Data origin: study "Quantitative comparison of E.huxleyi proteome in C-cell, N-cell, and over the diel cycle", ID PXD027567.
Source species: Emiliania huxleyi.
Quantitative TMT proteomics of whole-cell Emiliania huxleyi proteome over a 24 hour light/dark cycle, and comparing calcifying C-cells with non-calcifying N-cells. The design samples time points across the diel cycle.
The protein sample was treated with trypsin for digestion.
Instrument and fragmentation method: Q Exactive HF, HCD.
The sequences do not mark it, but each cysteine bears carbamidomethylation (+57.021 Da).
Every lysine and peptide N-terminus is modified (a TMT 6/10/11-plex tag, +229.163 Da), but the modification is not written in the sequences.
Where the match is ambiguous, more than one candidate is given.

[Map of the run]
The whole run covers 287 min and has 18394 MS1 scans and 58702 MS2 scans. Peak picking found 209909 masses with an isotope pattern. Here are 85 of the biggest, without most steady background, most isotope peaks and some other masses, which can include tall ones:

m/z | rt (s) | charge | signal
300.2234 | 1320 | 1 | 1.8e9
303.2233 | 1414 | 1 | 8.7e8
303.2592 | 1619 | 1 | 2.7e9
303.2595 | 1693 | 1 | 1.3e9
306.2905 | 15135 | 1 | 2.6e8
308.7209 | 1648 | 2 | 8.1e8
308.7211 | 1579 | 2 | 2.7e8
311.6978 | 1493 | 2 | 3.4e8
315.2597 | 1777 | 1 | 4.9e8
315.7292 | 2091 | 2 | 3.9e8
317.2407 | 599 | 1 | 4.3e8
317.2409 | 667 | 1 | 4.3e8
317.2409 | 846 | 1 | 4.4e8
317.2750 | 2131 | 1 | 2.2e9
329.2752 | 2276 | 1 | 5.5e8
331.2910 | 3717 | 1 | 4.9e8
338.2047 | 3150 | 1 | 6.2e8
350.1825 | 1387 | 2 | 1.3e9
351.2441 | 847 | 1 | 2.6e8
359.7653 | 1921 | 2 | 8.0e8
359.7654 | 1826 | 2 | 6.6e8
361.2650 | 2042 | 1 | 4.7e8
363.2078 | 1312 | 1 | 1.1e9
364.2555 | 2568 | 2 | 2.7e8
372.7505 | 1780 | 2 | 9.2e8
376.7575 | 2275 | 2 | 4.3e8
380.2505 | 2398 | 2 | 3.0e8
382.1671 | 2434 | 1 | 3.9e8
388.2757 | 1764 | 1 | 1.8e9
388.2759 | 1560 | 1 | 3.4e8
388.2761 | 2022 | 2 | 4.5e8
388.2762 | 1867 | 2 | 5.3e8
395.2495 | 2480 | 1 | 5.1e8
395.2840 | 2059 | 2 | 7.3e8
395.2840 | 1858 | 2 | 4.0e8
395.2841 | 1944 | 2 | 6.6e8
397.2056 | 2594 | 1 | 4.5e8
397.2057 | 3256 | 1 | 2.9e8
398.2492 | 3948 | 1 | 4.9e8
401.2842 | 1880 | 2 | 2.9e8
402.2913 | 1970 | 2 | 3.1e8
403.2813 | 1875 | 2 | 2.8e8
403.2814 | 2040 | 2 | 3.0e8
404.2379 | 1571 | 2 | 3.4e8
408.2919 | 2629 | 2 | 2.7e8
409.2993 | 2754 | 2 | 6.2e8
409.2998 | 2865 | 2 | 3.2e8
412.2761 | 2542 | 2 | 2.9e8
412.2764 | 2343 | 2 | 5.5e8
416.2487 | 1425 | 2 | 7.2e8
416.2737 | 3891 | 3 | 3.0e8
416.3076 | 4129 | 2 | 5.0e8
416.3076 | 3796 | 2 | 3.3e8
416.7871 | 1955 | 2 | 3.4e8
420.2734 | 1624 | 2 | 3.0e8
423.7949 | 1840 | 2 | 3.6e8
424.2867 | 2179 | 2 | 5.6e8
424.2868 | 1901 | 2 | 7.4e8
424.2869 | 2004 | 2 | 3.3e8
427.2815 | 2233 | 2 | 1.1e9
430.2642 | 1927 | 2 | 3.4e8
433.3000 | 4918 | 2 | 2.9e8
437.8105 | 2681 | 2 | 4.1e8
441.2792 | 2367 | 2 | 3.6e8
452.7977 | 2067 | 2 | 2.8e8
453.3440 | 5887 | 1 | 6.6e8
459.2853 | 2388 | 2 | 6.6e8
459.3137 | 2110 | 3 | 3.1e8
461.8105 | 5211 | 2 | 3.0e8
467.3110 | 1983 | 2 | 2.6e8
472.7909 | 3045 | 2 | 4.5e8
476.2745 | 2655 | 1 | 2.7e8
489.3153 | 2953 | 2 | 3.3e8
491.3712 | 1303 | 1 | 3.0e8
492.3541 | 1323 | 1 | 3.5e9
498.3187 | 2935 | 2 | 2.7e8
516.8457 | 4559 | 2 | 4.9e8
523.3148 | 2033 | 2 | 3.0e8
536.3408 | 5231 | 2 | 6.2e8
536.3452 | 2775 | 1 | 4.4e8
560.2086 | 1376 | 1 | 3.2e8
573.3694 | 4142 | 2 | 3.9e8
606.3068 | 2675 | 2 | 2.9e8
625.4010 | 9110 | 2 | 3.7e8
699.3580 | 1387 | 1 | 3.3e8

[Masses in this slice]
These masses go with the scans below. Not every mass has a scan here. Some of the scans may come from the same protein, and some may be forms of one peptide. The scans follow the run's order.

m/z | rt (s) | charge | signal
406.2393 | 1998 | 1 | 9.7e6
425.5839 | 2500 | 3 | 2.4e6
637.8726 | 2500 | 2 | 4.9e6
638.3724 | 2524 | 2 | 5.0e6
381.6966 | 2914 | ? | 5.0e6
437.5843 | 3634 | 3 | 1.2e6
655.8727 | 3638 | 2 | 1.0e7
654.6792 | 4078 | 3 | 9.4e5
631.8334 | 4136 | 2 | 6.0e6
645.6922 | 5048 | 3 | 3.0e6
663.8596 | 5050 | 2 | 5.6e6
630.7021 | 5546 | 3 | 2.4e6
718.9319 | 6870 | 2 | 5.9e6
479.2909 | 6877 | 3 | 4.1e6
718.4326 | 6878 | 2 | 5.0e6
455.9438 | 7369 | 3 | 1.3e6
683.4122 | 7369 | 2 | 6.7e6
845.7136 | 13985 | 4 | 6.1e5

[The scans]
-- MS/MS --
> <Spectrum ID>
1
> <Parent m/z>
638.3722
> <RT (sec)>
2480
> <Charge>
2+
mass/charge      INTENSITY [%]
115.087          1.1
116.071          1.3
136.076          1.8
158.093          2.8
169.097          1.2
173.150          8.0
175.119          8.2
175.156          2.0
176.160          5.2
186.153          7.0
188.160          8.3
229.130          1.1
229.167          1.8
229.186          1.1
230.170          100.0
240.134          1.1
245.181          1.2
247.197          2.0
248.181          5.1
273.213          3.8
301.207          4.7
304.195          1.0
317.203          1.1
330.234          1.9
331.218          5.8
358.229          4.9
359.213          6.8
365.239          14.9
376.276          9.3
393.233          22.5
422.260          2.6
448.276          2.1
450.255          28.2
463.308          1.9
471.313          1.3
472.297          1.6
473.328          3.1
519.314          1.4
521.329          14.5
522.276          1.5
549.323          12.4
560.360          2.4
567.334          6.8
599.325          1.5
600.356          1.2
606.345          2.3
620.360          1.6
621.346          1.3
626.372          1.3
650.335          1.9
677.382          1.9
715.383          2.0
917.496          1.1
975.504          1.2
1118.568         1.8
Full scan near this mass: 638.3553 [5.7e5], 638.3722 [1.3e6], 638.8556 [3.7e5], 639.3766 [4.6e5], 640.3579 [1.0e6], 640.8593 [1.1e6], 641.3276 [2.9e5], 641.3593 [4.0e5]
Fragment ions:
| m/z | ion |
|---|---|
| 376.276 | y1 |
| 473.328 | y2 |
| 560.360 | y3 |
| 358.229 | b1 |
| 471.313 | b2 |
| 600.356 | b3 |
| 715.383 | b4 |
| 450.255 | y6-H2O²⁺ |
| 330.234 | a1 |
| 230.170 | cleaved tag |
Potential peptides:
1. QLEDSPK at M+1 [99%]

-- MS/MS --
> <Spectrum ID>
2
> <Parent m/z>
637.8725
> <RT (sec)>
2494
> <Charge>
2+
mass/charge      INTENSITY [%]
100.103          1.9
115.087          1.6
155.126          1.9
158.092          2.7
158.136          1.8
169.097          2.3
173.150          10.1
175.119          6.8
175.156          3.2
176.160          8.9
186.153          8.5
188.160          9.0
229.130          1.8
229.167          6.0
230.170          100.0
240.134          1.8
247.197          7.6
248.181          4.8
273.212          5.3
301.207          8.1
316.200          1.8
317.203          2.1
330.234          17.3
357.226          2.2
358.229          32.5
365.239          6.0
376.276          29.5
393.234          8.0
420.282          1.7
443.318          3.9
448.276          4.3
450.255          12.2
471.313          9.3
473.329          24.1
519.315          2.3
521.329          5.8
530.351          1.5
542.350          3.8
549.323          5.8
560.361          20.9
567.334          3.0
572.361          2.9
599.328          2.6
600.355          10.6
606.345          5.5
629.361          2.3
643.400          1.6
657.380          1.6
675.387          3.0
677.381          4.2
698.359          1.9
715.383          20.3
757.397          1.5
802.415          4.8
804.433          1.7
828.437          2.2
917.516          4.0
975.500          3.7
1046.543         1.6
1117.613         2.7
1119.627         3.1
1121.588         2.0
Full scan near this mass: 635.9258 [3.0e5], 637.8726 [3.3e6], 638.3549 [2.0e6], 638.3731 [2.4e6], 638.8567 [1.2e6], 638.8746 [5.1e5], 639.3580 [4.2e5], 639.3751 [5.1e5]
Fragment ions:
| m/z | ion |
|---|---|
| 376.276 | y1 |
| 473.329 | y2 |
| 560.361 | y3 |
| 675.387 | y4 |
| 804.433 | y5 |
| 917.516 | y6 |
| 358.229 | b1 |
| 471.313 | b2 |
| 600.355 | b3 |
| 715.383 | b4 |
| 802.415 | b5 |
| 542.350 | y3-H2O |
| 657.380 | y4-H2O |
| 450.255 | y6-H2O²⁺ |
| 698.359 | b4-NH3 |
| 330.234 | a1 |
| 443.318 | a2 |
| 572.361 | a3 |
| 629.361 | parent-NH3²⁺ |
| 230.170 | cleaved tag |
Potential peptides:
1. QLEDSPK [99%]

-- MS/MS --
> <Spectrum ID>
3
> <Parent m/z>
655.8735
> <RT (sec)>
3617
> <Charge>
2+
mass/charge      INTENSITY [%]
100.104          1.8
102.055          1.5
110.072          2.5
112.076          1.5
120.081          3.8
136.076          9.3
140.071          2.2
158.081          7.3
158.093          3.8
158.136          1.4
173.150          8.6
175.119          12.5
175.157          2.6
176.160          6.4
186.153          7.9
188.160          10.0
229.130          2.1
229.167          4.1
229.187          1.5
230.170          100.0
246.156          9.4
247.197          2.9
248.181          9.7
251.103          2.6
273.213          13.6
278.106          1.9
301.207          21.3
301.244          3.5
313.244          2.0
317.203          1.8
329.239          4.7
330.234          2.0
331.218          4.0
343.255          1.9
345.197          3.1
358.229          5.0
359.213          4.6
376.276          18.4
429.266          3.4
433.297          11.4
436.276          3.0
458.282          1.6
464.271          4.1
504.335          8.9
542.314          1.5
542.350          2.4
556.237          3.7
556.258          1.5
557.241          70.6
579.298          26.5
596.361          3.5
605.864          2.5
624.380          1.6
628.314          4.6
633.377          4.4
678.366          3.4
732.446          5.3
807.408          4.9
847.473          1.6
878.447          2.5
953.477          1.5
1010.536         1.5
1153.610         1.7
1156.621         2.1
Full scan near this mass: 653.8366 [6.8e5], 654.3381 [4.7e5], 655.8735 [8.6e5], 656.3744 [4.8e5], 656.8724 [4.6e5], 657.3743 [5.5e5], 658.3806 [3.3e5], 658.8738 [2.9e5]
Fragment ions:
| m/z | ion |
|---|---|
| 376.276 | y1 |
| 433.297 | y2 |
| 504.335 | y3 |
| 633.377 | y4 |
| 732.446 | y5 |
| 847.473 | y6 |
| 1010.536 | y7 |
| 301.207 | b1 |
| 464.271 | b2 |
| 579.298 | b3 |
| 678.366 | b4 |
| 807.408 | b5 |
| 878.447 | b6 |
| 273.213 | a1 |
| 436.276 | a2 |
| 102.055 | imm. E |
| 136.076 | imm. Y |
| 230.170 | cleaved tag |
Potential peptides:
1. AYDVEAGK [99%]

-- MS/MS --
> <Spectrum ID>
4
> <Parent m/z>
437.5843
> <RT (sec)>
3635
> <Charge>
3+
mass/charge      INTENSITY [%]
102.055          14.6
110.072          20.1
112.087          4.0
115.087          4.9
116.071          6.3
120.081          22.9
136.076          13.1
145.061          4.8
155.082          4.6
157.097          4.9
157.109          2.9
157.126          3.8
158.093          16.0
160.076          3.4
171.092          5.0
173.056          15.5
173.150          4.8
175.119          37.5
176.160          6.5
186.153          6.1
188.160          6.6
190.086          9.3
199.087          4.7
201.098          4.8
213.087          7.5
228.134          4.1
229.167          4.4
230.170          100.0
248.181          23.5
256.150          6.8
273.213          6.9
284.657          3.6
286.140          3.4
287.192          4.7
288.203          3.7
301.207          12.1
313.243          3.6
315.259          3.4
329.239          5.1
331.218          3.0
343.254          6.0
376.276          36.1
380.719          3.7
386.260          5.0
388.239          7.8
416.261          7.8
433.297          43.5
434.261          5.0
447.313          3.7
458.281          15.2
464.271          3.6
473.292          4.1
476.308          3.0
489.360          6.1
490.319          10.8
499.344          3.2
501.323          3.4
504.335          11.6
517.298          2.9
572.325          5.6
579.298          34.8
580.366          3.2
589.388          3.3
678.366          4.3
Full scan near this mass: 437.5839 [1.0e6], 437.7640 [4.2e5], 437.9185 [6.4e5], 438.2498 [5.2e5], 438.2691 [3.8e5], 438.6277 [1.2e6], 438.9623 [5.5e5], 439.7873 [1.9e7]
The same neutral mass as scan 3, at another charge and at about the same time. Shared peaks include that scan's b1, b2, b3, b4, y1, y2 and y3.
Fragment ions:
| m/z | ion |
|---|---|
| 376.276 | y1 |
| 433.297 | y2 |
| 504.335 | y3 |
| 301.207 | b1 |
| 464.271 | b2 |
| 579.298 | b3 |
| 678.366 | b4 |
| 273.213 | a1 |
| 102.055 | imm. E |
| 136.076 | imm. Y |
| 230.170 | cleaved tag |
Potential peptides:
1. AYDVEAGK [99%]

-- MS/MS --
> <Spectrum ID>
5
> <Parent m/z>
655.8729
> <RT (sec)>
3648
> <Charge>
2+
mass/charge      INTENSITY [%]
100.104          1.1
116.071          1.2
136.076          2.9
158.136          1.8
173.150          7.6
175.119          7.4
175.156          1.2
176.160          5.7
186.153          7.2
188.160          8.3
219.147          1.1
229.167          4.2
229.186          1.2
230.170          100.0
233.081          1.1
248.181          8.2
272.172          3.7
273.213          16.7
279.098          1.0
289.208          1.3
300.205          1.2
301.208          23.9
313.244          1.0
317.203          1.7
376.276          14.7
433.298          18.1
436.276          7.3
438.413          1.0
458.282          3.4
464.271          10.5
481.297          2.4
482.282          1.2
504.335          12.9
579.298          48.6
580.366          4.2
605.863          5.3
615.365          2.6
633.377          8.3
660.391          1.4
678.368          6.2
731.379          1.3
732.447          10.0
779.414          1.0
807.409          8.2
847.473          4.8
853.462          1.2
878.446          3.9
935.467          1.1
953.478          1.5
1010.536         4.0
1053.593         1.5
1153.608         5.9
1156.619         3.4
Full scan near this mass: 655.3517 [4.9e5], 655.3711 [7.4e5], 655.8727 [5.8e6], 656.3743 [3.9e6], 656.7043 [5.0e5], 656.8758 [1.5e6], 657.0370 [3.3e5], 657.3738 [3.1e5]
Same neutral mass as scan 4, in a different charge state and at about the same time. Recurring here: that scan's b1, b2, b3, b4, y1, y2 and y3.
Fragment ions:
| m/z | ion |
|---|---|
| 376.276 | y1 |
| 433.298 | y2 |
| 504.335 | y3 |
| 633.377 | y4 |
| 732.447 | y5 |
| 847.473 | y6 |
| 1010.536 | y7 |
| 301.208 | b1 |
| 464.271 | b2 |
| 579.298 | b3 |
| 678.368 | b4 |
| 807.409 | b5 |
| 878.446 | b6 |
| 935.467 | b7 |
| 615.365 | y4-H2O |
| 273.213 | a1 |
| 436.276 | a2 |
| 779.414 | a5 |
| 279.098 | internal YD |
| 136.076 | imm. Y |
| 230.170 | cleaved tag |
Potential peptides:
1. AYDVEAGK [99%]

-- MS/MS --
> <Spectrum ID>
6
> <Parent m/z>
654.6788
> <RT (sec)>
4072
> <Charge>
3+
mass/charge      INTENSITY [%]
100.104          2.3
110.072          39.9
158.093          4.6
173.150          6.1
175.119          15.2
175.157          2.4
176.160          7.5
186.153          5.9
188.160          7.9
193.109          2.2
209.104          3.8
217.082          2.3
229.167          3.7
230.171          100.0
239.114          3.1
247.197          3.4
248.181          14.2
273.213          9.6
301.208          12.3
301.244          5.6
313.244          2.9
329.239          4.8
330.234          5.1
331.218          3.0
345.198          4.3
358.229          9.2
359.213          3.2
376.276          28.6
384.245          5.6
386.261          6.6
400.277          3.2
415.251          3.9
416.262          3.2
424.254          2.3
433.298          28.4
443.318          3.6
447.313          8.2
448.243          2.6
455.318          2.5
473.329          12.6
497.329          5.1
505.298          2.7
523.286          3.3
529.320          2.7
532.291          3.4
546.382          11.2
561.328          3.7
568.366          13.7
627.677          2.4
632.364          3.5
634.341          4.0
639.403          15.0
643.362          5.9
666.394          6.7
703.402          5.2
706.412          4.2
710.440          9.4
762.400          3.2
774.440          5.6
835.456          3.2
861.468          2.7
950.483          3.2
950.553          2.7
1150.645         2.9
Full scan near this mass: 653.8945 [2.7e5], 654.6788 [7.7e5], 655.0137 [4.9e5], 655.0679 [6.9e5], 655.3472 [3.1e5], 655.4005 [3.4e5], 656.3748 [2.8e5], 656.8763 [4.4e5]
Fragment ions:
| m/z | ion |
|---|---|
| 376.276 | y1 |
| 433.298 | y2 |
| 546.382 | y3 |
| 706.412 | y4 |
| 835.456 | y5 |
| 950.483 | y6 |
| 301.208 | b1 |
| 448.243 | b2 |
| 561.328 | b3 |
| 632.364 | b4 |
| 703.402 | b5 |
| 774.440 | b6 |
| 345.198 | y4-NH3²⁺ |
| 384.245 | b2-CH4SO |
| 497.329 | b3-CH4SO |
| 568.366 | b4-CH4SO |
| 639.403 | b5-CH4SO |
| 710.440 | b6-CH4SO |
| 273.213 | a1 |
| 110.072 | imm. H |
| 230.171 | cleaved tag |
Potential peptides:
1. AM(ox)IAAAHTDECIGK [99%]

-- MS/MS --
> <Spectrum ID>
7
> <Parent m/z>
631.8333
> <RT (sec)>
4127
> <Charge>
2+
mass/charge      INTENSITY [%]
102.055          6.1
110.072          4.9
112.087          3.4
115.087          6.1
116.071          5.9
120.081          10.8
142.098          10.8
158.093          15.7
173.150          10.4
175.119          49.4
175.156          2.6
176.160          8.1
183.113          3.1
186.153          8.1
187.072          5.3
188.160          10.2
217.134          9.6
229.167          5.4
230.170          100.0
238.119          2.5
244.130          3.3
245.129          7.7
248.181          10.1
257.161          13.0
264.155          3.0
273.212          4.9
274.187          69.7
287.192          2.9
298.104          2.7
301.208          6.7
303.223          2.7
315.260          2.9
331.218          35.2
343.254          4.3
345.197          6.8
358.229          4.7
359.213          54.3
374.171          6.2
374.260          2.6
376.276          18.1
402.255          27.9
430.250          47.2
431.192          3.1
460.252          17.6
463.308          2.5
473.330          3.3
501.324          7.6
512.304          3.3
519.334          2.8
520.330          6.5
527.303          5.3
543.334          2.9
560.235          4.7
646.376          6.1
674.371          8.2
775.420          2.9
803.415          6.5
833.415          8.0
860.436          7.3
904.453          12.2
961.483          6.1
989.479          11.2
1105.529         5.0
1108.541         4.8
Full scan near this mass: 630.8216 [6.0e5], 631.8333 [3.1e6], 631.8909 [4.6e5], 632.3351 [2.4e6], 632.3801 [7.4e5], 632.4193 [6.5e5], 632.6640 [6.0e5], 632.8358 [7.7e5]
Fragment ions:
| m/z | ion |
|---|---|
| 175.119 | y1 |
| 274.187 | y2 |
| 460.252 | y4 |
| 833.415 | y7 |
| 904.453 | y8 |
| 359.213 | b1 |
| 430.250 | b2 |
| 527.303 | b3 |
| 674.371 | b4 |
| 803.415 | b5 |
| 860.436 | b6 |
| 989.479 | b7 |
| 158.093 | y1-NH3 |
| 257.161 | y2-NH3 |
| 331.218 | a1 |
| 402.255 | a2 |
| 646.376 | a4 |
| 775.420 | a5 |
| 961.483 | a7 |
| 187.072 | internal EG |
| 217.134 | internal PF-CO |
| 245.129 | internal PF |
| 374.171 | internal PFE |
| 431.192 | internal PFEG |
| 560.235 | internal PFEGE |
| 102.055 | imm. E |
| 112.087 | imm. R-NH3 |
| 120.081 | imm. F |
| 230.170 | cleaved tag |
Potential peptides:
1. EAPFEGEVR [99%]

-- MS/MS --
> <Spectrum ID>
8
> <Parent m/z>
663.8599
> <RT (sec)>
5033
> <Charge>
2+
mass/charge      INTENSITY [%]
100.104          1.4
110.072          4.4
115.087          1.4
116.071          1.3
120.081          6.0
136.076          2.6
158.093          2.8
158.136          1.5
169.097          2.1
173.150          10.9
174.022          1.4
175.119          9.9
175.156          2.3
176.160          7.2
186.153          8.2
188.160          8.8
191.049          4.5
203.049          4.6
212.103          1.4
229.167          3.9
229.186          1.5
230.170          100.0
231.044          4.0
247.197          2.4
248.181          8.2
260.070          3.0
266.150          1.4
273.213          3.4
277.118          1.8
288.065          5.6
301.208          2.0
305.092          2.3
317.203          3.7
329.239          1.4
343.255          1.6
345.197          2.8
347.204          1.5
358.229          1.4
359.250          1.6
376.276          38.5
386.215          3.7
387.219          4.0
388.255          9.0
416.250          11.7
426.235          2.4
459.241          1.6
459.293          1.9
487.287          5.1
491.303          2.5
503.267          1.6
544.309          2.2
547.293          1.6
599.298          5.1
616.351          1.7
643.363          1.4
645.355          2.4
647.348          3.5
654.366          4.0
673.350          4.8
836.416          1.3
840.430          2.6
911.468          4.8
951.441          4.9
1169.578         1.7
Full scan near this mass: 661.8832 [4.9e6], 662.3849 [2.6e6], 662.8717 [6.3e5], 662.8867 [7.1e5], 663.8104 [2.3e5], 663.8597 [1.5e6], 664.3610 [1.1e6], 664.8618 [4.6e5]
Fragment ions:
| m/z | ion |
|---|---|
| 376.276 | y1 |
| 491.303 | y2 |
| 654.366 | y3 |
| 840.430 | y5 |
| 911.468 | y6 |
| 416.250 | b1 |
| 487.287 | b2 |
| 544.309 | b3 |
| 673.350 | b4 |
| 836.416 | b5 |
| 951.441 | b6 |
| 359.250 | y1-NH3 |
| 388.255 | a1 |
| 459.293 | a2 |
| 645.355 | a4 |
| 136.076 | imm. Y |
| 230.170 | cleaved tag |
Potential peptides:
1. WAGEYDK [99%]

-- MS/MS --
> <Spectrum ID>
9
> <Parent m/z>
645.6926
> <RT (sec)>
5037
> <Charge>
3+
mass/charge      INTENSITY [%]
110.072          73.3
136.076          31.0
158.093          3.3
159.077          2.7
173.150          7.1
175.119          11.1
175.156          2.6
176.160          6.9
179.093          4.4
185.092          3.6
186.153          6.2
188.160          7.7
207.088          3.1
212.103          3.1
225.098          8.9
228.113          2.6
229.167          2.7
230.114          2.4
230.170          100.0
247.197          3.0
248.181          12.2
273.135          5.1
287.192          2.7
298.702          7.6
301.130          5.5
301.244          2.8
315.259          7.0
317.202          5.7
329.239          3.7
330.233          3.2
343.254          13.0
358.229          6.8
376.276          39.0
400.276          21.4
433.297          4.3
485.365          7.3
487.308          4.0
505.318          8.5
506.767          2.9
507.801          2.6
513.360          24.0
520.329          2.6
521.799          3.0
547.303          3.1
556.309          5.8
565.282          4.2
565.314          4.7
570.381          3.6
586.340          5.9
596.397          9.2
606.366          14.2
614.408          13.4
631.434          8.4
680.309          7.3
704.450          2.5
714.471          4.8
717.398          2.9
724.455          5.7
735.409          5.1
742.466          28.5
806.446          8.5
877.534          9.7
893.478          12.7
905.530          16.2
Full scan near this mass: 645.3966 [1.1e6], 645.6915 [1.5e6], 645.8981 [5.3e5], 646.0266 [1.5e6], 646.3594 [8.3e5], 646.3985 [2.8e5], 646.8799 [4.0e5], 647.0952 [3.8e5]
Fragment ions:
| m/z | ion |
|---|---|
| 376.276 | y1 |
| 505.318 | y2 |
| 606.366 | y3 |
| 735.409 | y4 |
| 806.446 | y5 |
| 893.478 | y6 |
| 343.254 | b1 |
| 400.276 | b2 |
| 513.360 | b3 |
| 614.408 | b4 |
| 742.466 | b5 |
| 905.530 | b6 |
| 521.799 | b7²⁺ |
| 565.314 | b8²⁺ |
| 487.308 | y2-H2O |
| 717.398 | y4-H2O |
| 506.767 | y7-H2O²⁺ |
| 596.397 | b4-H2O |
| 724.455 | b5-H2O |
| 556.309 | b8-H2O²⁺ |
| 315.259 | a1 |
| 485.365 | a3 |
| 714.471 | a5 |
| 877.534 | a6 |
| 159.077 | internal SA |
| 207.088 | internal HS-H2O |
| 212.103 | internal TQ-H2O |
| 225.098 | internal HS |
| 230.114 | internal TQ |
| 273.135 | internal YH-CO |
| 301.130 | internal YH |
| 110.072 | imm. H |
| 136.076 | imm. Y |
| 230.170 | cleaved tag |
Potential peptides:
1. LGLTQYHSAETEK [99%]

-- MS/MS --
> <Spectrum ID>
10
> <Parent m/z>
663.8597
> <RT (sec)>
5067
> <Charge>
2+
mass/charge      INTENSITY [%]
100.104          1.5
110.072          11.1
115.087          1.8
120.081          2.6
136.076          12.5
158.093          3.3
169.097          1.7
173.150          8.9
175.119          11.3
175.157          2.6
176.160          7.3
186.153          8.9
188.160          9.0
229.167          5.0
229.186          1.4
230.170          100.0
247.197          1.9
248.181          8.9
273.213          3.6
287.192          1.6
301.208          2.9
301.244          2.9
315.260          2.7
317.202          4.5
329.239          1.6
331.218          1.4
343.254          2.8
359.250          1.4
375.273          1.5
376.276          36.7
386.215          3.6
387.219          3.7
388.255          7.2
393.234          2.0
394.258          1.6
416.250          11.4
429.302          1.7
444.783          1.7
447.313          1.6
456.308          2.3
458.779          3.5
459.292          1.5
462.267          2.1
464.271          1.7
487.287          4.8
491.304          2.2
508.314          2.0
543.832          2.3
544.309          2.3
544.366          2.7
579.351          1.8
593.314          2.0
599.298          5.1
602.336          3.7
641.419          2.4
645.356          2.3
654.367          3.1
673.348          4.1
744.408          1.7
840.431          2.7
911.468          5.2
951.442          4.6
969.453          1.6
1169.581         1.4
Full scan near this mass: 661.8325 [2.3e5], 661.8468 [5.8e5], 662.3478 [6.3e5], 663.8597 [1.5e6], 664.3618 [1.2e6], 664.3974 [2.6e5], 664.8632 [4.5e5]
The same precursor as scan 8. The peaks in common include scan 8's b3, b4, b6, y1, y2, y3, y5 and y6.
Fragment ions:
| m/z | ion |
|---|---|
| 376.276 | y1 |
| 491.304 | y2 |
| 654.367 | y3 |
| 840.431 | y5 |
| 911.468 | y6 |
| 416.250 | b1 |
| 487.287 | b2 |
| 544.309 | b3 |
| 673.348 | b4 |
| 951.442 | b6 |
| 359.250 | y1-NH3 |
| 388.255 | a1 |
| 459.292 | a2 |
| 645.356 | a4 |
| 136.076 | imm. Y |
| 230.170 | cleaved tag |
Potential peptides:
1. WAGEYDK [99%]

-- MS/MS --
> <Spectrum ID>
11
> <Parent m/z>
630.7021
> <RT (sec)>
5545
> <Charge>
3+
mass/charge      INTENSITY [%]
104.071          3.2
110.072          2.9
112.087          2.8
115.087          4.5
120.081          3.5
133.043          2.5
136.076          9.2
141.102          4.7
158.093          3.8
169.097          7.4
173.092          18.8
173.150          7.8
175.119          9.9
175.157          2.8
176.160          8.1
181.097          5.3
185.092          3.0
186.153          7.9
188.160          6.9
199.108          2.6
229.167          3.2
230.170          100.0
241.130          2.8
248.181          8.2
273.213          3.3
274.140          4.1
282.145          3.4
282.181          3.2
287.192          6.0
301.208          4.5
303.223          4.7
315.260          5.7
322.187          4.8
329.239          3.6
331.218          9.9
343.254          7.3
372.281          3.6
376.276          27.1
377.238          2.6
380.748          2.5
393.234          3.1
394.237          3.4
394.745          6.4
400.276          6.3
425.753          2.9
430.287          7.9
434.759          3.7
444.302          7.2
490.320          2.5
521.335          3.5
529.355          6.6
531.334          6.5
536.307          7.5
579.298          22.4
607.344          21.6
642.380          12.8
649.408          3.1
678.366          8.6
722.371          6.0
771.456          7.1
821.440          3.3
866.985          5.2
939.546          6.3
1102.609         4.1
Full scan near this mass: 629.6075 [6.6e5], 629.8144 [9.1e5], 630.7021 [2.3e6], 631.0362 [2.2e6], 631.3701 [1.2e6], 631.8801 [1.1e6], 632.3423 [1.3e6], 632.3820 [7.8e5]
Fragment ions:
| m/z | ion |
|---|---|
| 376.276 | y1 |
| 536.307 | y2 |
| 607.344 | y3 |
| 722.371 | y4 |
| 821.440 | y5 |
| 1102.609 | y8 |
| 331.218 | b1 |
| 444.302 | b2 |
| 531.334 | b3 |
| 394.745 | b5²⁺ |
| 642.380 | b10²⁺ |
| 771.456 | b5-NH3 |
| 434.759 | b6-NH3²⁺ |
| 939.546 | b7-NH3 |
| 303.223 | a1 |
| 282.181 | internal PAL |
| 112.087 | imm. R-NH3 |
| 133.043 | imm. C(cam) |
| 230.170 | cleaved tag |
Potential peptides:
1. TLSTRPALVDACK [99%]

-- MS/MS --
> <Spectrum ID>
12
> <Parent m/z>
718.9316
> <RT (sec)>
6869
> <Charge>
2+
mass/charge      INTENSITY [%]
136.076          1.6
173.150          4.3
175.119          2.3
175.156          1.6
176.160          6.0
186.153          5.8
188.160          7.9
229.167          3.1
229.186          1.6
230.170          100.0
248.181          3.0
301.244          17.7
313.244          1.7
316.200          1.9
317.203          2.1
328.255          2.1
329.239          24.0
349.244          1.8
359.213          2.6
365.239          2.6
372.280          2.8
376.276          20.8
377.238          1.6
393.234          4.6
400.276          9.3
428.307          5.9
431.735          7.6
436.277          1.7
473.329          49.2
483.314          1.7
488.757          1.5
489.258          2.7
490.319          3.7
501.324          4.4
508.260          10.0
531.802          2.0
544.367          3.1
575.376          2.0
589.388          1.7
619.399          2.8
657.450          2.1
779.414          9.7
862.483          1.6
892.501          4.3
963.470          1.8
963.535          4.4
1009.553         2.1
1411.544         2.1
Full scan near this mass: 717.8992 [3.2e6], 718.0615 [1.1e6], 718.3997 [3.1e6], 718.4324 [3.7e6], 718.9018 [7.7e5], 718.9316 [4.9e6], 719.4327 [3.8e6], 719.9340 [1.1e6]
Fragment ions:
| m/z | ion |
|---|---|
| 376.276 | y1 |
| 473.329 | y2 |
| 544.367 | y3 |
| 657.450 | y4 |
| 329.239 | b1 |
| 400.276 | b2 |
| 501.324 | b3 |
| 779.414 | b5 |
| 892.501 | b6 |
| 963.535 | b7 |
| 483.314 | b3-H2O |
| 301.244 | a1 |
| 372.280 | a2 |
| 136.076 | imm. Y |
| 230.170 | cleaved tag |
Potential peptides:
1. VATYDLAPK at M+1 [99%]

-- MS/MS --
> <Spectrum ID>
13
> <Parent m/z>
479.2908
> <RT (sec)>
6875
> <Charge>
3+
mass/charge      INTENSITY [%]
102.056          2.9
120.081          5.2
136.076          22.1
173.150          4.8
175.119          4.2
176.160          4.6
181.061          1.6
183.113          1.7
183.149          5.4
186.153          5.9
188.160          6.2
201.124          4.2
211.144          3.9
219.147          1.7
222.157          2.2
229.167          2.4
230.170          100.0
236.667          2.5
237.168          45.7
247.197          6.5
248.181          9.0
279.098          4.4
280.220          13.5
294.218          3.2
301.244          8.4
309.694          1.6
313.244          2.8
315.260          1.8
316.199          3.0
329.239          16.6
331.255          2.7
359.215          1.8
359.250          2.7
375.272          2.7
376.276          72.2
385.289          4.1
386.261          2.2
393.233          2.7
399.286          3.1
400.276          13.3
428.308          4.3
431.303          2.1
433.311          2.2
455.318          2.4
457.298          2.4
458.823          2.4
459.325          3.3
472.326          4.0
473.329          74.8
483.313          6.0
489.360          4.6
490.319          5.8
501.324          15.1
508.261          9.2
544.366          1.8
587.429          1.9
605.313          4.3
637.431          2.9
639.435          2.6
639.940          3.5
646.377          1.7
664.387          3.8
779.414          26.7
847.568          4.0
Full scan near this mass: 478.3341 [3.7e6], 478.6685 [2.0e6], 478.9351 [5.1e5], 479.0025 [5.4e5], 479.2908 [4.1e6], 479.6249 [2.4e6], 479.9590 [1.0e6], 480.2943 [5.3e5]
Fragment ions:
| m/z | ion |
|---|---|
| 376.276 | y1 |
| 473.329 | y2 |
| 237.168 | y2²⁺ |
| 544.366 | y3 |
| 329.239 | b1 |
| 400.276 | b2 |
| 501.324 | b3 |
| 664.387 | b4 |
| 779.414 | b5 |
| 359.250 | y1-NH3 |
| 455.318 | y2-H2O |
| 483.313 | b3-H2O |
| 646.377 | b4-H2O |
| 301.244 | a1 |
| 279.098 | internal YD |
| 136.076 | imm. Y |
| 230.170 | cleaved tag |
Potential peptides:
1. VATYDLAPK [99%]

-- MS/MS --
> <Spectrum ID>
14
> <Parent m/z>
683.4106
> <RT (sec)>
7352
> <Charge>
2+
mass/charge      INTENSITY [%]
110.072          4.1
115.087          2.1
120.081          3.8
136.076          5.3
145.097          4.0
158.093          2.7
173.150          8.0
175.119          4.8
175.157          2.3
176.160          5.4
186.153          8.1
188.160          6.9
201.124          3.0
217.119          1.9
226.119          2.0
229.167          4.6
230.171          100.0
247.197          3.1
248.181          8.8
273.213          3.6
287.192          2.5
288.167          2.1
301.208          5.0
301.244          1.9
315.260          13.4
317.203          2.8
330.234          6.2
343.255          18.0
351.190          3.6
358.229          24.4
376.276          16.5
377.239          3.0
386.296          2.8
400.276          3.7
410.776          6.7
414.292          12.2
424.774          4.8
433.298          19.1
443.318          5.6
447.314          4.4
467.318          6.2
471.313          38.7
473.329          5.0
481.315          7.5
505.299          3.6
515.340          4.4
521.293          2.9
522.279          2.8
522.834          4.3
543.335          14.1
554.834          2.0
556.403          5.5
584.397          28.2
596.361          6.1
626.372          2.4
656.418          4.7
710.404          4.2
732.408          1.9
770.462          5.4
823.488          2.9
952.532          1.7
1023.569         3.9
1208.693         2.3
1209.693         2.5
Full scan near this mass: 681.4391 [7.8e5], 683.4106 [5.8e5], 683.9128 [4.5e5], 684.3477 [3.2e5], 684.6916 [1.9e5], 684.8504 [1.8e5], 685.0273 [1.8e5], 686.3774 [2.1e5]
Fragment ions:
| m/z | ion |
|---|---|
| 376.276 | y1 |
| 433.298 | y2 |
| 596.361 | y3 |
| 710.404 | y4 |
| 823.488 | y5 |
| 952.532 | y6 |
| 1023.569 | y7 |
| 343.255 | b1 |
| 414.292 | b2 |
| 543.335 | b3 |
| 656.418 | b4 |
| 770.462 | b5 |
| 315.260 | a1 |
| 386.296 | a2 |
| 515.340 | a3 |
| 136.076 | imm. Y |
| 230.171 | cleaved tag |
Potential peptides:
1. LAELNYGK [99%]

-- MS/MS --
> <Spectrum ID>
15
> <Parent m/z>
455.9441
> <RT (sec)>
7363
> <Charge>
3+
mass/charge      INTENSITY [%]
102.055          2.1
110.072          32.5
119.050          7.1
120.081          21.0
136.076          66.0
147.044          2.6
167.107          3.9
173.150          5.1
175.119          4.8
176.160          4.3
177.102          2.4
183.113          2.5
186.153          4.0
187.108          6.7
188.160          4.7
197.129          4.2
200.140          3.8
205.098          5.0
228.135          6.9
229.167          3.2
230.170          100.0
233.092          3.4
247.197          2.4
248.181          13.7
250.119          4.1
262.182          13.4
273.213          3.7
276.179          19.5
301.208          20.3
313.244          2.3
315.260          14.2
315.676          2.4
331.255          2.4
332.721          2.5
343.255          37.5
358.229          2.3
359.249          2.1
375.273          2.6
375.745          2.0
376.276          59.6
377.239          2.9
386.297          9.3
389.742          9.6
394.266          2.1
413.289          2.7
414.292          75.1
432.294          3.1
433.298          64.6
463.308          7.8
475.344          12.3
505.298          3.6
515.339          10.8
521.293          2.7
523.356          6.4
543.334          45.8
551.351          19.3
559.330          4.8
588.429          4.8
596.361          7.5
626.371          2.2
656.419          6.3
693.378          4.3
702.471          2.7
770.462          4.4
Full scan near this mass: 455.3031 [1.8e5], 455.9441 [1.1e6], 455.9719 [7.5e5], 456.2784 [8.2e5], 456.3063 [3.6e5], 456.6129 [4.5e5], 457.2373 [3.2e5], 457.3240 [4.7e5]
The same neutral mass as scan 14, at another charge and at about the same time. The peaks in common include scan 14's b1, b2, b3, b4, b5, y1, y2 and y3.
Fragment ions:
| m/z | ion |
|---|---|
| 376.276 | y1 |
| 433.298 | y2 |
| 596.361 | y3 |
| 343.255 | b1 |
| 414.292 | b2 |
| 543.334 | b3 |
| 656.419 | b4 |
| 770.462 | b5 |
| 359.249 | y1-NH3 |
| 693.378 | y4-NH3 |
| 315.260 | a1 |
| 386.297 | a2 |
| 515.339 | a3 |
| 200.140 | internal LN-CO |
| 228.135 | internal LN |
| 102.055 | imm. E |
| 136.076 | imm. Y |
| 230.170 | cleaved tag |
Potential peptides:
1. LAELNYGK [99%]

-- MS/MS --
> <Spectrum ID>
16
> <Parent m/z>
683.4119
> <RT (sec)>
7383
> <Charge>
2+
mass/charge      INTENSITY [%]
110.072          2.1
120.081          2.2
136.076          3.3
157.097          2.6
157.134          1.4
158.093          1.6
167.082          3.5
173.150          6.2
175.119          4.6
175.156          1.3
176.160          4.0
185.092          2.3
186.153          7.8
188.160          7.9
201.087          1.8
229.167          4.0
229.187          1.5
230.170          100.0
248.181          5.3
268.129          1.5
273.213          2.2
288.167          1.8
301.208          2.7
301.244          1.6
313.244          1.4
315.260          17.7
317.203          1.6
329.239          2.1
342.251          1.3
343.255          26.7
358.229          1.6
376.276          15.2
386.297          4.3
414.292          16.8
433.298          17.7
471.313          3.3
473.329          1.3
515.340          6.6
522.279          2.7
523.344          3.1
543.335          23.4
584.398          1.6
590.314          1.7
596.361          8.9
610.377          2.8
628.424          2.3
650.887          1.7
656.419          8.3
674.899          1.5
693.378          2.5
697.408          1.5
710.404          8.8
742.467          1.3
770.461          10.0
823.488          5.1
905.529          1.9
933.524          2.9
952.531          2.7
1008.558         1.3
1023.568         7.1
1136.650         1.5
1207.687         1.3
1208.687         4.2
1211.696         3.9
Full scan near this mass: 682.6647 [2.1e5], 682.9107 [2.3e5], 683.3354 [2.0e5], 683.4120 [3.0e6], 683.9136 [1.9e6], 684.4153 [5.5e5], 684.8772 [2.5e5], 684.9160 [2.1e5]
Same neutral mass as scan 15, at another charge and at about the same time. The peaks in common include scan 15's b1, b2, b3, b4, b5, y1, y2 and y3.
Fragment ions:
| m/z | ion |
|---|---|
| 376.276 | y1 |
| 433.298 | y2 |
| 596.361 | y3 |
| 710.404 | y4 |
| 823.488 | y5 |
| 952.531 | y6 |
| 1023.568 | y7 |
| 343.255 | b1 |
| 414.292 | b2 |
| 543.335 | b3 |
| 656.419 | b4 |
| 770.461 | b5 |
| 933.524 | b6 |
| 693.378 | y4-NH3 |
| 315.260 | a1 |
| 386.297 | a2 |
| 515.340 | a3 |
| 628.424 | a4 |
| 742.467 | a5 |
| 905.529 | a6 |
| 674.899 | parent-NH3²⁺ |
| 201.087 | internal AE |
| 136.076 | imm. Y |
| 230.170 | cleaved tag |
Potential peptides:
1. LAELNYGK [99%]

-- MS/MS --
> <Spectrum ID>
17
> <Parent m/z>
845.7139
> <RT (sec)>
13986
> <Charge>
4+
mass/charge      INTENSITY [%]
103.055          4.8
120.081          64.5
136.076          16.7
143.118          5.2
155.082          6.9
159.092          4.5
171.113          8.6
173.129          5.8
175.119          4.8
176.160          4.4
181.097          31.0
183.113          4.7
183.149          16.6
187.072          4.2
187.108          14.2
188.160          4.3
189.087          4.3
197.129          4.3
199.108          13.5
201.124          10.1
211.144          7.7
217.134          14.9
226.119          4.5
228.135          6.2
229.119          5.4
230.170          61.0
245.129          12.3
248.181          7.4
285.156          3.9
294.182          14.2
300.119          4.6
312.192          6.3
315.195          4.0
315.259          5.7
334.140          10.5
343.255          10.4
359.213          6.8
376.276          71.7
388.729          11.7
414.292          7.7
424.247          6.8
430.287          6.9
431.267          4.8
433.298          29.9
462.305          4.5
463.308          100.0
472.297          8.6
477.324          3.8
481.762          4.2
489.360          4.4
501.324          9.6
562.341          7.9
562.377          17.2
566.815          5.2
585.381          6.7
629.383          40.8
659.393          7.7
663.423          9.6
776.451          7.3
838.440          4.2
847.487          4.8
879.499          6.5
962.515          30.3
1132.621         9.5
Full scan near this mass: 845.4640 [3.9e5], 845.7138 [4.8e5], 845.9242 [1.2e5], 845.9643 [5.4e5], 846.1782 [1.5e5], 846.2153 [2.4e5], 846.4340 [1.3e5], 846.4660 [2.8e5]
Fragment ions:
| m/z | ion |
|---|---|
| 376.276 | y1 |
| 463.308 | y2 |
| 562.377 | y3 |
| 663.423 | y4 |
| 879.499 | y6 |
| 838.440 | y15²⁺ |
| 343.255 | b1 |
| 430.287 | b2 |
| 501.324 | b3 |
| 629.383 | b4 |
| 776.451 | b5 |
| 847.487 | b6 |
| 962.515 | b7 |
| 1132.621 | b9 |
| 315.259 | a1 |
| 143.118 | internal LG-CO |
| 155.082 | internal PG |
| 171.113 | internal LG |
| 173.129 | internal LS-CO |
| 181.097 | internal PT-H2O |
| 183.113 | internal LS-H2O |
| 183.149 | internal IP-CO |
| 187.072 | internal AD |
| 187.108 | internal VS |
| 199.108 | internal PT |
| 201.124 | internal LS |
| 211.144 | internal IP |
| 217.134 | internal FP-CO |
| 229.119 | internal DL |
| 245.129 | internal FP |
| 285.156 | internal NGL |
| 294.182 | internal IPT-H2O |
| 312.192 | internal IPT |
| 334.140 | internal FAD |
| 120.081 | imm. F |
| 230.170 | cleaved tag |
Potential peptides:
1. LSAQFADLGIPTIFPPGSSSNGLSETVSK at M+1 [99%]

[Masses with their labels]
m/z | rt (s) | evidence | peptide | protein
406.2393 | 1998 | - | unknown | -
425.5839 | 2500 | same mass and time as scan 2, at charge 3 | QLEDSPK | PGMI1
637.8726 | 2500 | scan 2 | QLEDSPK | PGMI1
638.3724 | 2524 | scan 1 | QLEDSPK at M+1 | PGMI1
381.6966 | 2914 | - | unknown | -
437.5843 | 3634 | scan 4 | AYDVEAGK | PGMI1
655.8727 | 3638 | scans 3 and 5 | AYDVEAGK | PGMI1
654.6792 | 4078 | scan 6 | AM(ox)IAAAHTDECIGK | PGMI1
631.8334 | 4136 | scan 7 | EAPFEGEVR | PGMI1
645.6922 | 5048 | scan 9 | LGLTQYHSAETEK | PGMI1
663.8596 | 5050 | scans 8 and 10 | WAGEYDK | PGMI1
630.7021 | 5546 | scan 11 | TLSTRPALVDACK | PGMI1
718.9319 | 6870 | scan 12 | VATYDLAPK at M+1 | PGMI1
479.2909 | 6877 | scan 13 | VATYDLAPK | PGMI1
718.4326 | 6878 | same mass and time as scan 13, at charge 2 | VATYDLAPK | PGMI1
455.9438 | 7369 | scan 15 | LAELNYGK | PGMI1
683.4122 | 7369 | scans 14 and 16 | LAELNYGK | PGMI1
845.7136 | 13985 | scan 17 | LSAQFADLGIPTIFPPGSSSNGLSETVSK at M+1 | PGMI1

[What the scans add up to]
- Scans 1, 2, 3, 4, 5, 6, 7, 8, 9, 10, 11, 12, 13, 14, 15, 16 and 17: 10 peptides of phosphoglycerate mutase (2,3-diphosphoglycerate-independent) (PGMI1, R1CCM8). These scans cover residues 91-103, 172-179, 216-222, 226-233, 308-349, 362-386 and 427-440 of its 529 residues.